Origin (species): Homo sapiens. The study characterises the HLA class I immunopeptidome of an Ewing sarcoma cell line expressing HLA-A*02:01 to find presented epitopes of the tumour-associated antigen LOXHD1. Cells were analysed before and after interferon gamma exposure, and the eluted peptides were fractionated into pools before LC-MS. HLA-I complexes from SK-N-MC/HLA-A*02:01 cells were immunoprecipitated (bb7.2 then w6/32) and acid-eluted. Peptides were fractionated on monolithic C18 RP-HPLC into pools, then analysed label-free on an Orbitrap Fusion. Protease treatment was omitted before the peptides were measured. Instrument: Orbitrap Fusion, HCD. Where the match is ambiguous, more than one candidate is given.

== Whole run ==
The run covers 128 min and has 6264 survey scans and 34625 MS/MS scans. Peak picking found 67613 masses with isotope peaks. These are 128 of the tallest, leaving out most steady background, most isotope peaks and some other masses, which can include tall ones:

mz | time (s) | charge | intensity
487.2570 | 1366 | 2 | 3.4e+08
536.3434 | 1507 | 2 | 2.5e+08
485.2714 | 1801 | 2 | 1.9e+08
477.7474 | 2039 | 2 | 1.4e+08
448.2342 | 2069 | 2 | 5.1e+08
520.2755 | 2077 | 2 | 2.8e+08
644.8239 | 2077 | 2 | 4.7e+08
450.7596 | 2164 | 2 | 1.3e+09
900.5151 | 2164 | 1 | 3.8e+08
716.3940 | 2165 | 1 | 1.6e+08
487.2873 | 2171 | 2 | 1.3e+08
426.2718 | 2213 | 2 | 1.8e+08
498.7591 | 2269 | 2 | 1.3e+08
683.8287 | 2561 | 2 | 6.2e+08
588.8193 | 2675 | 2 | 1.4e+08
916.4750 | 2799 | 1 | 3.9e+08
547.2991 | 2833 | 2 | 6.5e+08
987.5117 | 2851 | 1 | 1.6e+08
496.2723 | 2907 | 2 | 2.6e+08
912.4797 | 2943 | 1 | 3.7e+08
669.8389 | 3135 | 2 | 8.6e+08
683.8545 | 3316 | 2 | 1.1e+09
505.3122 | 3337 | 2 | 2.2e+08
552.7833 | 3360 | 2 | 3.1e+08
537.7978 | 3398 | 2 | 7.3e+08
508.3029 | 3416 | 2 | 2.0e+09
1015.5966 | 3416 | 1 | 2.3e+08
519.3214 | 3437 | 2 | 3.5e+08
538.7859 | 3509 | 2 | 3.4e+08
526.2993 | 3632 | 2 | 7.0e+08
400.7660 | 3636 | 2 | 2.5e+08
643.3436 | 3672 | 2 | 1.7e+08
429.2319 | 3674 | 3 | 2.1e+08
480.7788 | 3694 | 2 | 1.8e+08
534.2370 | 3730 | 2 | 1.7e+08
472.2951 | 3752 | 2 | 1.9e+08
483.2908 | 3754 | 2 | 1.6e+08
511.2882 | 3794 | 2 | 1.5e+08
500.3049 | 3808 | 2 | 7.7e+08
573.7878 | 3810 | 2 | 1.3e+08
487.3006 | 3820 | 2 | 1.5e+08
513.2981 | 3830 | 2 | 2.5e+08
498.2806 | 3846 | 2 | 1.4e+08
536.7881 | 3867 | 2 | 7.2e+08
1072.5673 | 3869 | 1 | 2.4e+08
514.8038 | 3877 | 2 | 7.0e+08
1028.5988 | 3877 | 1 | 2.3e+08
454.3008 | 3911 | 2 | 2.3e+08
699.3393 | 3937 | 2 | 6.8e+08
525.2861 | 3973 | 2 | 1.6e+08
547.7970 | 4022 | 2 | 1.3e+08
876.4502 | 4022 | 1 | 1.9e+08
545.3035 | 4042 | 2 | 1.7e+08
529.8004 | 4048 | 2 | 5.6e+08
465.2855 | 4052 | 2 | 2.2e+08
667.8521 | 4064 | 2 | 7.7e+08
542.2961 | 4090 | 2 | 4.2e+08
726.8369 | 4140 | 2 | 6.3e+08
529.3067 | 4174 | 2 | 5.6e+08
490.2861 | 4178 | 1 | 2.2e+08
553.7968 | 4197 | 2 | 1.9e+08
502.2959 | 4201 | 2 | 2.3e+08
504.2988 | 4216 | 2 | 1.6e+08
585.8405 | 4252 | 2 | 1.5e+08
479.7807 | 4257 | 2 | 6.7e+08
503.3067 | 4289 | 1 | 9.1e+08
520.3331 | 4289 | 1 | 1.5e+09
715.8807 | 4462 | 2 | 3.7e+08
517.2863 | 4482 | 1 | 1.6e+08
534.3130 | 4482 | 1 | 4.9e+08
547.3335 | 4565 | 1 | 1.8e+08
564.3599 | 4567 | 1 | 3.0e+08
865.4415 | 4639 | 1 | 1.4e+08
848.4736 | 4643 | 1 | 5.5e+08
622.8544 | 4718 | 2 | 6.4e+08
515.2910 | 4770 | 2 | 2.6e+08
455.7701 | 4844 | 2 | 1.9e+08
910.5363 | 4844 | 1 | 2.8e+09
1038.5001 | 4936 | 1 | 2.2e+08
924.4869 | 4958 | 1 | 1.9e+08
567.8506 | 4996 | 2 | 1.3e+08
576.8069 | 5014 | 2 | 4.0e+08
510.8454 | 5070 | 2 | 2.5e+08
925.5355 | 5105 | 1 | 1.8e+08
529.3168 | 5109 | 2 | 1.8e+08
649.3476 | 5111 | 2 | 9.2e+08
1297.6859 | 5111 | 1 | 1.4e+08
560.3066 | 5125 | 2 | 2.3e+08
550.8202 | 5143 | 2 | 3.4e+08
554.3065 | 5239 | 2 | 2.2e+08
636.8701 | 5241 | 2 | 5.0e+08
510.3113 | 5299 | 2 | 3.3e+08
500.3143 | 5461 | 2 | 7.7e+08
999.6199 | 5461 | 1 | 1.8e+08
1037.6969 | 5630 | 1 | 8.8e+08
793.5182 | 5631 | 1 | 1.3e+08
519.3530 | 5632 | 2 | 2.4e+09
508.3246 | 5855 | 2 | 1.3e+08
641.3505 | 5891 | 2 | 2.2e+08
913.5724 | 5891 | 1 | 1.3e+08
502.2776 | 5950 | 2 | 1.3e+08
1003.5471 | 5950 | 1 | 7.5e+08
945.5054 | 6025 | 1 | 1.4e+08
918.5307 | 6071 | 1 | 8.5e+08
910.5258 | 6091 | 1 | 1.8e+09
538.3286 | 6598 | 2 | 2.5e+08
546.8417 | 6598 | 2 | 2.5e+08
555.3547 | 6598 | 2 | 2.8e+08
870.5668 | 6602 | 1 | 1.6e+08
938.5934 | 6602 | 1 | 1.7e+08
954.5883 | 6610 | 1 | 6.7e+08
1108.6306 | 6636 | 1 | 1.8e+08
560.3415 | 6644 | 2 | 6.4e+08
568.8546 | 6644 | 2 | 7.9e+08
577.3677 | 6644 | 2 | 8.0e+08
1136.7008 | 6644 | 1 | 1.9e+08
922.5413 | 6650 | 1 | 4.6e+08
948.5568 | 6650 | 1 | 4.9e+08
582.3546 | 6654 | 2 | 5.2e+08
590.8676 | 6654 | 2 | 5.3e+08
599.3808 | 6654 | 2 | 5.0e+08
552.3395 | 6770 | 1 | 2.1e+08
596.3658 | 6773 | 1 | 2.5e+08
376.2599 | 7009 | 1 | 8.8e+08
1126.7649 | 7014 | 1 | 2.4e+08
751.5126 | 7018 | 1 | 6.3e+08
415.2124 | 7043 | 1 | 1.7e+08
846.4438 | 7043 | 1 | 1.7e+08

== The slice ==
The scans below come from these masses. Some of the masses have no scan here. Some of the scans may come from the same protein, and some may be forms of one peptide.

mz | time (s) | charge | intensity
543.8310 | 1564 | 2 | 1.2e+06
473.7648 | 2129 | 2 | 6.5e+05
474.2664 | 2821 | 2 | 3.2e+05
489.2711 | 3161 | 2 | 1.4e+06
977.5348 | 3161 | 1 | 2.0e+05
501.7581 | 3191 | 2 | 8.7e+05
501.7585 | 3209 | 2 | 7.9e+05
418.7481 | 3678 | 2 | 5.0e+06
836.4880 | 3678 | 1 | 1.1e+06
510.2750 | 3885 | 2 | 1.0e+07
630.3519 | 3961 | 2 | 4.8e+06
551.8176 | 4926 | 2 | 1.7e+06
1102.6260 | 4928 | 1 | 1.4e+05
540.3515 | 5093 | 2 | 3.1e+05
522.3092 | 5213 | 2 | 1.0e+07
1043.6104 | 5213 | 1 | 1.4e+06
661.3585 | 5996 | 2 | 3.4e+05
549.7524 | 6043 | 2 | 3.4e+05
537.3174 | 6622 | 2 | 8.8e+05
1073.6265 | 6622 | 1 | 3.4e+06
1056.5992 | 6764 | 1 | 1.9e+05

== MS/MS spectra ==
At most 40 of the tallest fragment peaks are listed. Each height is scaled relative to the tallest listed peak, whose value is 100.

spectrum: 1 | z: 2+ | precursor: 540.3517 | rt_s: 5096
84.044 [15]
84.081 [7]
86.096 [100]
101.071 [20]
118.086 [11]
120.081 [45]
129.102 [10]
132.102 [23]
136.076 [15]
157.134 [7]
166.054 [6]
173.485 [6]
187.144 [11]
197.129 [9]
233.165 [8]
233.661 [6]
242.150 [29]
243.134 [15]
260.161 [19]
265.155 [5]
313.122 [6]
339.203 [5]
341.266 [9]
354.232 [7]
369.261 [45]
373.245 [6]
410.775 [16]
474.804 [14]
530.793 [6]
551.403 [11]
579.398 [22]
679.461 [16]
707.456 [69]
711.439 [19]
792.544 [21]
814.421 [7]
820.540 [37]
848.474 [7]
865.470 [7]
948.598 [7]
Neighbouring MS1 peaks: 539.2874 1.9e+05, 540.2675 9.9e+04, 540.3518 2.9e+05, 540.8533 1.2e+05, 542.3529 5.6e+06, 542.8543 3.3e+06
Best match: RLVPLQIQL (prob. 99%)
Protein: Isochorismatase domain-containing protein 1 (ISOC1, Q96CN7)
Peak annotations:
86.10	imm(L/I)
707.46	b6
369.26	b3
820.54	b7
242.15	y2-H2O
132.10	y1
579.40	b5
792.54	a7
101.07	imm(Q)
260.16	y2
711.44	y6
679.46	a6
410.78	b7^2+
84.04	imm(Q-NH3)
243.13	y2-NH3
474.80	b8^2+
551.40	a5
341.27	a3
197.13	internal-VP
948.60	b8
354.23	b6^2+
373.25	y3
233.66	b4^2+
339.20	internal-PLQ

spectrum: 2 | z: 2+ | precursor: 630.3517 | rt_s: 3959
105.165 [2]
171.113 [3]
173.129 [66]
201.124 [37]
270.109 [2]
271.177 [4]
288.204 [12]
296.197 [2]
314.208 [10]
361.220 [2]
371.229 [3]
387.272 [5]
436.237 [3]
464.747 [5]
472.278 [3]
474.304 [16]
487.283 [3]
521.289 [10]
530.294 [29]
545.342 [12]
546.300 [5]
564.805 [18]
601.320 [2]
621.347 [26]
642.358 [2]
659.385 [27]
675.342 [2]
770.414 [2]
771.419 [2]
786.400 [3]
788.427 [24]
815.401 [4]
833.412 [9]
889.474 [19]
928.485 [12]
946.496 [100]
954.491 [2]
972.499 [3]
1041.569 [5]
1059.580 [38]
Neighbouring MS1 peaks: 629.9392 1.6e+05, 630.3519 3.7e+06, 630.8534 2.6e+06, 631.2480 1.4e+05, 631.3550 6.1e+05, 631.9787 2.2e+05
Best match: no reliable match

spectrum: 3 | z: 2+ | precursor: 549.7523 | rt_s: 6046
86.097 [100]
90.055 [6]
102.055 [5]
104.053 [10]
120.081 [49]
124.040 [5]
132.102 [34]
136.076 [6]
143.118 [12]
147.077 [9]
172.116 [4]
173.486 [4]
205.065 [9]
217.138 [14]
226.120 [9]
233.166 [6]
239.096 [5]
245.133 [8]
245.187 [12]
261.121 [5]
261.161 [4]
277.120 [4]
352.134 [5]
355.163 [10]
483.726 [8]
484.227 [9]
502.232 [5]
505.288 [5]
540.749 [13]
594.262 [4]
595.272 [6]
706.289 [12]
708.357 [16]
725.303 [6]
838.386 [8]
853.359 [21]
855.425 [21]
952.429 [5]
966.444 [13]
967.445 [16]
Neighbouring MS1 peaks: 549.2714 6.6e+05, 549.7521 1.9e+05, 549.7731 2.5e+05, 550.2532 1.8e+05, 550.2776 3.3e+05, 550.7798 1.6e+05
Best match: GLFEM(ox)MLNGA (prob. 95%); GLFEMM(ox)LNGA (prob. 5%)
Same sequence; the site is what is uncertain.
Protein: HEAT repeat-containing protein 1 (HEATR1, Q9H583)
Peak annotations, assuming the first:
86.10	imm(L/I)
120.08	imm(F)
217.14	internal-ML-CO
540.75	p-H2O^2+
143.12	a2
104.05	imm(M)
147.08	y2
838.39	b7
245.13	internal-ML
90.06	y1
233.17	internal-LF-CO
725.30	b6
102.06	imm(E)
261.12	y3
952.43	b8
261.16	internal-LF
277.12	internal-FE
594.26	b5
Likely co-fragmented peptide: GM(ox)FPQEFII, charge 2, m/z 549.27; its peaks: y1 132.10, b2 205.07, y2 245.19, b3 352.13, b6 706.29, b7 853.36, b8 966.44

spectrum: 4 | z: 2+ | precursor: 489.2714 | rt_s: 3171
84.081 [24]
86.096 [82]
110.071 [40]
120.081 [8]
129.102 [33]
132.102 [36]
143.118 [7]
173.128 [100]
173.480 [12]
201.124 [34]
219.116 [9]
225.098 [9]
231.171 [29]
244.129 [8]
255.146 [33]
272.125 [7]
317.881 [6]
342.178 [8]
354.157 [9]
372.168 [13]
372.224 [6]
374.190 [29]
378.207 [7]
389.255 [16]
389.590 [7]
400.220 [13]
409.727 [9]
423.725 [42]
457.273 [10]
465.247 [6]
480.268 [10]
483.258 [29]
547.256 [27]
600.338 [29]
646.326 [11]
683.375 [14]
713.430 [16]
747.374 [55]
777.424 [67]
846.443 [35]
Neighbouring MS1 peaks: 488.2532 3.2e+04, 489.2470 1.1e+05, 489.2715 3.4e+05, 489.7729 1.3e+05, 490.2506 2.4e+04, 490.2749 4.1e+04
Best match: SIKDGVM(ox)VL (prob. 99%)
Protein: 5'-AMP-activated protein kinase subunit beta-1 (PRKAB1, Q9Y478)
Peak annotations:
173.13	a2
86.10	imm(L/I)
777.42	y7
747.37	b7
423.73	b8^2+
132.10	y1
846.44	b8
201.12	b2
600.34	b6
483.26	b5-H2O
231.17	y2
374.19	b7^2+
84.08	imm(K-NH3)
683.38	b7-CH4SO
400.22	internal-KDGV
480.27	p-H2O^2+
457.27	p-CH4SO^2+
244.13	internal-KD
272.13	internal-DGV
378.21	y3

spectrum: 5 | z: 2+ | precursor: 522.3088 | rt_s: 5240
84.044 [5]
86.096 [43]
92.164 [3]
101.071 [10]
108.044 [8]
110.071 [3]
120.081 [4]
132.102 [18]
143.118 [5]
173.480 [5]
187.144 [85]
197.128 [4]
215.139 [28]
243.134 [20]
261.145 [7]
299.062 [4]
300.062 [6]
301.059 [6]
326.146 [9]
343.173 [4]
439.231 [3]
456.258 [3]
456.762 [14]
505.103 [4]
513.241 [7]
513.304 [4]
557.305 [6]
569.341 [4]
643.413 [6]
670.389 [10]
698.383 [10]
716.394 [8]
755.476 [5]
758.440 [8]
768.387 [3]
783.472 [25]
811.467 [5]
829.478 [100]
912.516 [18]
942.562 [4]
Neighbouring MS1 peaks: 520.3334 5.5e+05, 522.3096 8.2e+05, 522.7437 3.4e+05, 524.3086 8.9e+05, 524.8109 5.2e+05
Best match: TLADRLLEL (prob. 99%)
Protein: Translation factor GUF1, mitochondrial (GUF1, Q8N442)
Peak annotations:
829.48	y7
187.14	a2
86.10	imm(L/I)
215.14	b2
783.47	b7
243.13	y2-H2O
912.52	b8
132.10	y1
456.76	b8^2+
670.39	b6
758.44	y6
261.15	y2
557.31	b5
643.41	y5
755.48	a7
811.47	y7-H2O
84.04	imm(E-H2O)
942.56	y8
197.13	b2-H2O
513.30	p-H2O^2+
343.17	internal-ADR
456.26	internal-LADR

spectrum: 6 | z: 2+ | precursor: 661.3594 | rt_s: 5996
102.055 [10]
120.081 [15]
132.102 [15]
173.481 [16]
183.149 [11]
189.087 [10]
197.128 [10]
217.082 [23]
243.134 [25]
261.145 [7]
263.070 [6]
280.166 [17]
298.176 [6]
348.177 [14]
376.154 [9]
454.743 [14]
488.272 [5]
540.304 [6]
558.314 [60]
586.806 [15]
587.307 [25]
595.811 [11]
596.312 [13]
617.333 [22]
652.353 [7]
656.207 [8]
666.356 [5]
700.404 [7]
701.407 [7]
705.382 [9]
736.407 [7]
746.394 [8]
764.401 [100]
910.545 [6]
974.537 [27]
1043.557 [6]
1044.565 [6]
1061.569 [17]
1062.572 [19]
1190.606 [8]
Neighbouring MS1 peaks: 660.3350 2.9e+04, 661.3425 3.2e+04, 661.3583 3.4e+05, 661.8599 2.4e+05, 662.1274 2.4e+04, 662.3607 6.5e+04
Best match: KLM(ox)DLFPLSEL (prob. 99%)
Protein: 28S rRNA (cytosine(4447)-C(5))-methyltransferase (NOP2, P46087)
Peak annotations:
764.40	b6
558.31	y5
974.54	b8
243.13	y2-H2O
217.08	internal-SE
617.33	b5
1062.57	b9 13C
280.17	internal-PLS-H2O
1061.57	b9
586.81	b10-H2O^2+
120.08	imm(F)
132.10	y1
348.18	y3
596.31	b10^2+ 13C
595.81	b10^2+
189.09	internal-SE-CO
102.06	imm(E)
376.15	internal-LM(ox)D
705.38	y6
1190.61	b10
746.39	b6-H2O
261.15	y2
736.41	a6
652.35	p-H2O^2+
700.40	b6-CH4SO
1044.57	b9-H2O 13C
263.07	internal-M(ox)D
1043.56	b9-H2O
540.30	y5-H2O
298.18	internal-PLS
910.55	b8-CH4SO

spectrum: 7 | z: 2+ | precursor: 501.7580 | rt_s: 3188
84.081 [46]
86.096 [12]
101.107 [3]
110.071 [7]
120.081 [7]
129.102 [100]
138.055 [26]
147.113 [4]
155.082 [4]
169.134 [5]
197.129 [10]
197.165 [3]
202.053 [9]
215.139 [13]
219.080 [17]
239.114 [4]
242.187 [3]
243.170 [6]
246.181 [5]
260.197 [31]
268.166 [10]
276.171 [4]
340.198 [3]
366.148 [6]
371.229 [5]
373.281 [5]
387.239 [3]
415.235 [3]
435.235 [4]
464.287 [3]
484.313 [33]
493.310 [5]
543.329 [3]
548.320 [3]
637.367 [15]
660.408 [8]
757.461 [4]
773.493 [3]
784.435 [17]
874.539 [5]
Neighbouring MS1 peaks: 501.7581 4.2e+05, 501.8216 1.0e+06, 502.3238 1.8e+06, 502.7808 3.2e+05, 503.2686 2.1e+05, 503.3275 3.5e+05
Best match: AM(ox)FPVTHIA (prob. 90%)
Protein: cAMP-dependent protein kinase type I-beta regulatory subunit (PRKAR1B, P31321)
Peak annotations:
219.08	b2
784.44	y7
637.37	y6
86.10	imm(L/I)
120.08	imm(F)
110.07	imm(H)
366.15	b3
155.08	b2-CH4SO
340.20	y3

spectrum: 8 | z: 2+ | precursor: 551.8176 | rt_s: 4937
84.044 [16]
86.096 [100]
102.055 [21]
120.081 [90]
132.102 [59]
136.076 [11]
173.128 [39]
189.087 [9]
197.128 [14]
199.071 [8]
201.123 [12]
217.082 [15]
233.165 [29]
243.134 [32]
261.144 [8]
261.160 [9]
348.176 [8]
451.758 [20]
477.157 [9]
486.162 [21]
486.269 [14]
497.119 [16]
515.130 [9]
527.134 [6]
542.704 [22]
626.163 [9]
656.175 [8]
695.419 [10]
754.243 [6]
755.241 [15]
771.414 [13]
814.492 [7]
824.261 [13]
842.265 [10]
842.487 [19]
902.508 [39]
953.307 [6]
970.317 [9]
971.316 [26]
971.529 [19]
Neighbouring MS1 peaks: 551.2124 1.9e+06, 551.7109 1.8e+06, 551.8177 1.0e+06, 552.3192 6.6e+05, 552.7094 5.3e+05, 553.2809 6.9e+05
Best match: SLPRQLFEI (prob. 98%)
Protein: Translation factor GUF1, mitochondrial (GUF1, Q8N442)
Peak annotations:
86.10	imm(L/I)
120.08	imm(F)
132.10	y1
902.51	y7
173.13	a2
243.13	y2-H2O
233.17	internal-LF-CO
102.06	imm(E)
451.76	y7^2+
842.49	b7
971.53	b8
84.04	imm(E-H2O)
486.27	b8^2+
771.41	internal-PRQLFE
201.12	b2
695.42	b6
261.16	internal-LF
261.14	y2
814.49	a7

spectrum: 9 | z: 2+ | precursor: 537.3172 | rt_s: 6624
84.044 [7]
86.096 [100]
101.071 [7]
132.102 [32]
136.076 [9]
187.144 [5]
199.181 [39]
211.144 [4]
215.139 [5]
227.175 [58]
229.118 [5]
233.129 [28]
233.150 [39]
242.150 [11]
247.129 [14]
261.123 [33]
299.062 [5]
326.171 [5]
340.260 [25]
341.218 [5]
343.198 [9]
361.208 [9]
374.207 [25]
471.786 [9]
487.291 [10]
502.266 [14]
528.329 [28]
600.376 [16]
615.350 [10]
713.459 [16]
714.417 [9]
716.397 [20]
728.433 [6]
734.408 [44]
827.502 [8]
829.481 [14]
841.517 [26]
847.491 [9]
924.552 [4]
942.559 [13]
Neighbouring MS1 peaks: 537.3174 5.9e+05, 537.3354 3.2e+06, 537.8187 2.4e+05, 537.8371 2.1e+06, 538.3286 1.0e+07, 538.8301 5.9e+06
Best match: QLVPYIIDL (prob. 90%); IMKELLVDL (prob. 5%)
The fragments do not clearly separate these candidates.
Protein: E3 ubiquitin-protein ligase DTX1 (DTX1, Q86Y01)
Peak annotations, assuming the first:
86.10	imm(L/I)
132.10	y1
374.21	internal-PYI
247.13	y2
242.15	b2
487.29	internal-PYII
714.42	b6
136.08	imm(Y)
827.50	b7
101.07	a1
84.04	imm(Q-NH3)
229.12	y2-H2O
341.22	b3
Likely co-fragmented peptide: ILLPYLQTL, charge 2, m/z 537.34; its peaks: b2 227.18, y2 233.15, b3 340.26, y3 361.21, b5 600.38, b6 713.46, y6 734.41, b7 841.52, y7 847.49, b8 942.56

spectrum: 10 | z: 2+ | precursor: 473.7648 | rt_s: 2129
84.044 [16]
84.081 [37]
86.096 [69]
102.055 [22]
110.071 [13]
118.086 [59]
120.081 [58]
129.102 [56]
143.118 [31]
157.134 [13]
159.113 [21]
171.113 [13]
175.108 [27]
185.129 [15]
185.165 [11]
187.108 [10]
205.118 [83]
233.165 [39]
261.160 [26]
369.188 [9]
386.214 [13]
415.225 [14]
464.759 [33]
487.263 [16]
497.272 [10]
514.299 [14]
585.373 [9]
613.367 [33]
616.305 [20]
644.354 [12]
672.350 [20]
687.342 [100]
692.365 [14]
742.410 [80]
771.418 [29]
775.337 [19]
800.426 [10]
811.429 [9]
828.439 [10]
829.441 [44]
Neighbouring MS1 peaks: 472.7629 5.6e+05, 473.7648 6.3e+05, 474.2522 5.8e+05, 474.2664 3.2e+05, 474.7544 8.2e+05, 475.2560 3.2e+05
Best match: KLGTNVESV (prob. 99%)
Protein: Translation factor GUF1, mitochondrial (GUF1, Q8N442)
Peak annotations:
205.12	y2
742.41	b7
86.10	imm(L/I)
118.09	y1
829.44	b8
84.08	imm(K-NH3)
613.37	b6
464.76	p-H2O^2+
143.12	internal-LG-CO
102.06	imm(E)
84.04	imm(E-H2O)
514.30	b5
415.23	b8^2+
171.11	internal-LG
497.27	b5-NH3
187.11	y2-H2O
585.37	a6
811.43	b8-H2O

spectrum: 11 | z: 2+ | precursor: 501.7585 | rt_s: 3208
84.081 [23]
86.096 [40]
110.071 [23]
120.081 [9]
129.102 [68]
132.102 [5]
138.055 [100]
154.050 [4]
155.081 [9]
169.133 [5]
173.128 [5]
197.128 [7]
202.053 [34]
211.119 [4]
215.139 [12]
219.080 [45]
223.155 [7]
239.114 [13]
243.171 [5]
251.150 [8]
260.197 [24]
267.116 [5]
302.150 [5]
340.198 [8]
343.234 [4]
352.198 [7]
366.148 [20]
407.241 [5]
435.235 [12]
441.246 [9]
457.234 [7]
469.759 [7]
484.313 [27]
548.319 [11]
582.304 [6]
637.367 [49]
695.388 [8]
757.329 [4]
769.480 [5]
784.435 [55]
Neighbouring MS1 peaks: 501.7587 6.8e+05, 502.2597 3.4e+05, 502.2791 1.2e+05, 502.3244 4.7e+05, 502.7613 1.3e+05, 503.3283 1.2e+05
Same precursor as scan 7 and at about the same time. Shared peaks include that scan's b2, b3, y3, y6 and y7.
Best match: AM(ox)FPVTHIA (prob. 99%)
Protein: cAMP-dependent protein kinase type I-beta regulatory subunit (PRKAR1B, P31321)
Peak annotations:
784.44	y7
637.37	y6
219.08	b2
86.10	imm(L/I)
110.07	imm(H)
366.15	b3
435.24	internal-PVTH
548.32	internal-PVTHI
155.08	b2-CH4SO
441.25	y4
120.08	imm(F)
340.20	y3
469.76	p-CH4SO^2+
352.20	internal-THI
457.23	b8^2+
302.15	b3-CH4SO

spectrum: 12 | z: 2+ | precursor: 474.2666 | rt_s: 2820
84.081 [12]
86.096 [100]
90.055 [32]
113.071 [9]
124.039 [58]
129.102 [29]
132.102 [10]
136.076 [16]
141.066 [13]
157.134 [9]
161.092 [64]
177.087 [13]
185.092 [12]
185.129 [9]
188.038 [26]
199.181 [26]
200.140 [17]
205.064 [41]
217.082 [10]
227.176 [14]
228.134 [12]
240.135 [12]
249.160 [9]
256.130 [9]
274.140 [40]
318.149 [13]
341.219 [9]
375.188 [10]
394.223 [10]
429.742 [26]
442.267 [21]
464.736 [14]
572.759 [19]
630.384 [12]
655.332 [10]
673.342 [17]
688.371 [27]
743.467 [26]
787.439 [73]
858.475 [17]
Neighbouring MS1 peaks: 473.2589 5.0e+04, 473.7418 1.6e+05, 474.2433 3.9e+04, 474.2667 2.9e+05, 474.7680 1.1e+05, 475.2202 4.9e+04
Best match: GM(ox)IEKLVAA (prob. 99%)
Protein: Oxysterols receptor LXR-alpha (NR1H3, Q13133)
Peak annotations:
86.10	imm(L/I)
787.44	b7
161.09	y2
205.06	b2
90.06	y1
688.37	b6
743.47	y7
429.74	b8^2+
442.27	p-CH4SO^2+
858.48	b8
141.07	b2-CH4SO
318.15	b3
84.08	imm(K-NH3)
630.38	y6
394.22	b7^2+

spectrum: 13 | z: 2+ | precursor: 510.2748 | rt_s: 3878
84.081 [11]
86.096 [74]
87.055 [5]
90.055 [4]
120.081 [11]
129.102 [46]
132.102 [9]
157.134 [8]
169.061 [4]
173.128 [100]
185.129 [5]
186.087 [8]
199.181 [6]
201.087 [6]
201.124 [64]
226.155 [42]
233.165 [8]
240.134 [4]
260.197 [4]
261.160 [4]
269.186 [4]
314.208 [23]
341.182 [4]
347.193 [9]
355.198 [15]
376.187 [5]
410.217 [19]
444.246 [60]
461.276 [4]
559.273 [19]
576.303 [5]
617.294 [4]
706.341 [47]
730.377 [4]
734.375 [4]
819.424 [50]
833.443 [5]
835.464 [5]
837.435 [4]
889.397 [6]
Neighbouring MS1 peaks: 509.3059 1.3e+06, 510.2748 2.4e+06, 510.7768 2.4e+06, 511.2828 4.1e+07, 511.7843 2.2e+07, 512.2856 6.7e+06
Best match: SLLFDPKEA (prob. 99%)
Protein: HEAT repeat-containing protein 1 (HEATR1, Q9H583)
Peak annotations:
173.13	a2
86.10	imm(L/I)
201.12	b2
444.25	y4
819.42	y7
706.34	y6
226.16	internal-PK
314.21	b3
410.22	y7^2+
559.27	y5
355.20	internal-PKE
84.08	imm(K-NH3)
120.08	imm(F)
347.19	y3
233.17	internal-LF-CO
201.09	y2-H2O
576.30	b5
376.19	internal-LFD
461.28	b4
261.16	internal-LF
341.18	internal-DPK
90.06	y1

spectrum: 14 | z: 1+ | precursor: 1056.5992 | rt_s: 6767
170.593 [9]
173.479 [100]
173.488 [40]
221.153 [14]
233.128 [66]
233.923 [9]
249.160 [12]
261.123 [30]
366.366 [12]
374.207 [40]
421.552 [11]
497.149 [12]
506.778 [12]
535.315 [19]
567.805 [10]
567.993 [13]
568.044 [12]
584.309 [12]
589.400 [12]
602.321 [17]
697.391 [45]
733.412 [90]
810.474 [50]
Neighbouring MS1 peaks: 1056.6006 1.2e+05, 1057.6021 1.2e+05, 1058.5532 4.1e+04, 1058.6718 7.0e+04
Best match: (pyro)-QLVPYIIDL (prob. 98%)
Protein: E3 ubiquitin-protein ligase DTX1 (DTX1, Q86Y01)
Peak annotations:
733.41	y6
810.47	b7
697.39	b6
374.21	internal-PYI
602.32	internal-PYIID
584.31	b5

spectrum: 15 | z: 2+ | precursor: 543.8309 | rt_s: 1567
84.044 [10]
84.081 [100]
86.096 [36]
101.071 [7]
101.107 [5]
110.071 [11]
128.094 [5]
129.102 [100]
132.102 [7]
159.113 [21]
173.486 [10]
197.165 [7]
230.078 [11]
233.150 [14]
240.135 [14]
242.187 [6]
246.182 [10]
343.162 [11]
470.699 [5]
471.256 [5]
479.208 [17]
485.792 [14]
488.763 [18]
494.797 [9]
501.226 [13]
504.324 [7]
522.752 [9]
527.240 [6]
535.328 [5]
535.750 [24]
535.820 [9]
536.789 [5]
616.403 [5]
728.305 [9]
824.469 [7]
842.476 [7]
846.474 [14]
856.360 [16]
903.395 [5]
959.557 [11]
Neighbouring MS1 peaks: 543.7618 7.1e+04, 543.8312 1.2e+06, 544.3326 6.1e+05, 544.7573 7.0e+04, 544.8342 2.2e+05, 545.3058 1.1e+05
Best match: KLNDIKEKV (prob. 90%)
Protein: DNA repair protein RAD50 (RAD50, Q92878)
Peak annotations:
84.08	imm(K-NH3)
86.10	imm(L/I)
84.04	imm(E-H2O)
246.18	y2
242.19	b2
616.40	y5
101.11	a1
471.26	b4

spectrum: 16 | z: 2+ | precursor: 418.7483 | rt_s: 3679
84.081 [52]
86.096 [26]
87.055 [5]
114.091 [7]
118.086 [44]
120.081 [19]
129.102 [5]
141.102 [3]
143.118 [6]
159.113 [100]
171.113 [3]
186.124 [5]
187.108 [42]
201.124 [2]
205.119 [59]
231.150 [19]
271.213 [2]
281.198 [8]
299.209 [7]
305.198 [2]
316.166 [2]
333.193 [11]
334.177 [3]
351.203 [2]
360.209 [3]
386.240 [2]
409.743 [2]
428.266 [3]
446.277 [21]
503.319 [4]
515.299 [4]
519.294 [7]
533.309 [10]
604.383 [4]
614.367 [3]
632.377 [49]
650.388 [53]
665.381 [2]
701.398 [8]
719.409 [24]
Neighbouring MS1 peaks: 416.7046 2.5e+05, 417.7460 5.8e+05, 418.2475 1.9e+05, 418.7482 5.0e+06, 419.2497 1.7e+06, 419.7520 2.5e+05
Best match: SVFKGISV (prob. 95%)
Protein: HEAT repeat-containing protein 1 (HEATR1, Q9H583)
Peak annotations:
159.11	a2
205.12	y2
650.39	y6
84.08	imm(K-NH3)
632.38	b6
118.09	y1
187.11	b2
86.10	imm(L/I)
719.41	b7
446.28	internal-FKGI
120.08	imm(F)
333.19	internal-FKG
701.40	b7-H2O
519.29	b5
299.21	internal-KGI
143.12	internal-GI-CO
186.12	internal-KG
503.32	y5
604.38	a6
334.18	b3
171.11	internal-GI
614.37	b6-H2O
360.21	b7^2+
409.74	p-H2O^2+
351.20	b7-H2O^2+
386.24	internal-KGIS
201.12	internal-IS
316.17	b3-H2O

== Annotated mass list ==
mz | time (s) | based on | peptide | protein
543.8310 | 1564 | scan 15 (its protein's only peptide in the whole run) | KLNDIKEKV | RAD50 (rests on one peptide)
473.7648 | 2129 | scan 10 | KLGTNVESV | GUF1
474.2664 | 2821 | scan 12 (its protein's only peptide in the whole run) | GM(ox)IEKLVAA | NR1H3 (rests on one peptide)
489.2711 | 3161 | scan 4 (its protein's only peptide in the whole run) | SIKDGVM(ox)VL | PRKAB1 (rests on one peptide)
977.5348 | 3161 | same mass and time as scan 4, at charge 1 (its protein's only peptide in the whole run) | SIKDGVM(ox)VL | PRKAB1 (rests on one peptide)
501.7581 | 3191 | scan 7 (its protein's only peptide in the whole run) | AM(ox)FPVTHIA | PRKAR1B (rests on one peptide)
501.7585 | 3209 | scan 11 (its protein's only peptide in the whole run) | AM(ox)FPVTHIA | PRKAR1B (rests on one peptide)
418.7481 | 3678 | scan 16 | SVFKGISV | HEATR1
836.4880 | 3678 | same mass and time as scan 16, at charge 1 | SVFKGISV | HEATR1
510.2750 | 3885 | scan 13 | SLLFDPKEA | HEATR1
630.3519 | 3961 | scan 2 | unlabelled | -
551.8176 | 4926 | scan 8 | SLPRQLFEI | GUF1
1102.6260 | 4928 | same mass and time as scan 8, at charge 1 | SLPRQLFEI | GUF1
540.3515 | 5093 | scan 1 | RLVPLQIQL | ISOC1
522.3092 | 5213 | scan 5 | TLADRLLEL | GUF1
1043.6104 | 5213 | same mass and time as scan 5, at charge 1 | TLADRLLEL | GUF1
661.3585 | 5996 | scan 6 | KLM(ox)DLFPLSEL | NOP2
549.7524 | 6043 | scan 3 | GLFEM(ox)MLNGA (site uncertain) | HEATR1
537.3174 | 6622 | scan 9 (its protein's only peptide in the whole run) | QLVPYIIDL | DTX1 (rests on one peptide)
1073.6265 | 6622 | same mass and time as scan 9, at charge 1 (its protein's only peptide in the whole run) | QLVPYIIDL | DTX1 (rests on one peptide)
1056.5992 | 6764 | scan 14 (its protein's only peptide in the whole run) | (pyro)-QLVPYIIDL | DTX1 (rests on one peptide)

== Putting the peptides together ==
- Scans 3, 13 and 16: 3 peptides of HEAT repeat-containing protein 1 (HEATR1, Q9H583). These scans cover residues 28-36, 831-840 and 1149-1156 of its 2144 residues.
- Scans 5, 8 and 10: 3 peptides of Translation factor GUF1, mitochondrial (GUF1, Q8N442). These scans cover residues 83-91, 227-235 and 589-597 of its 669 residues.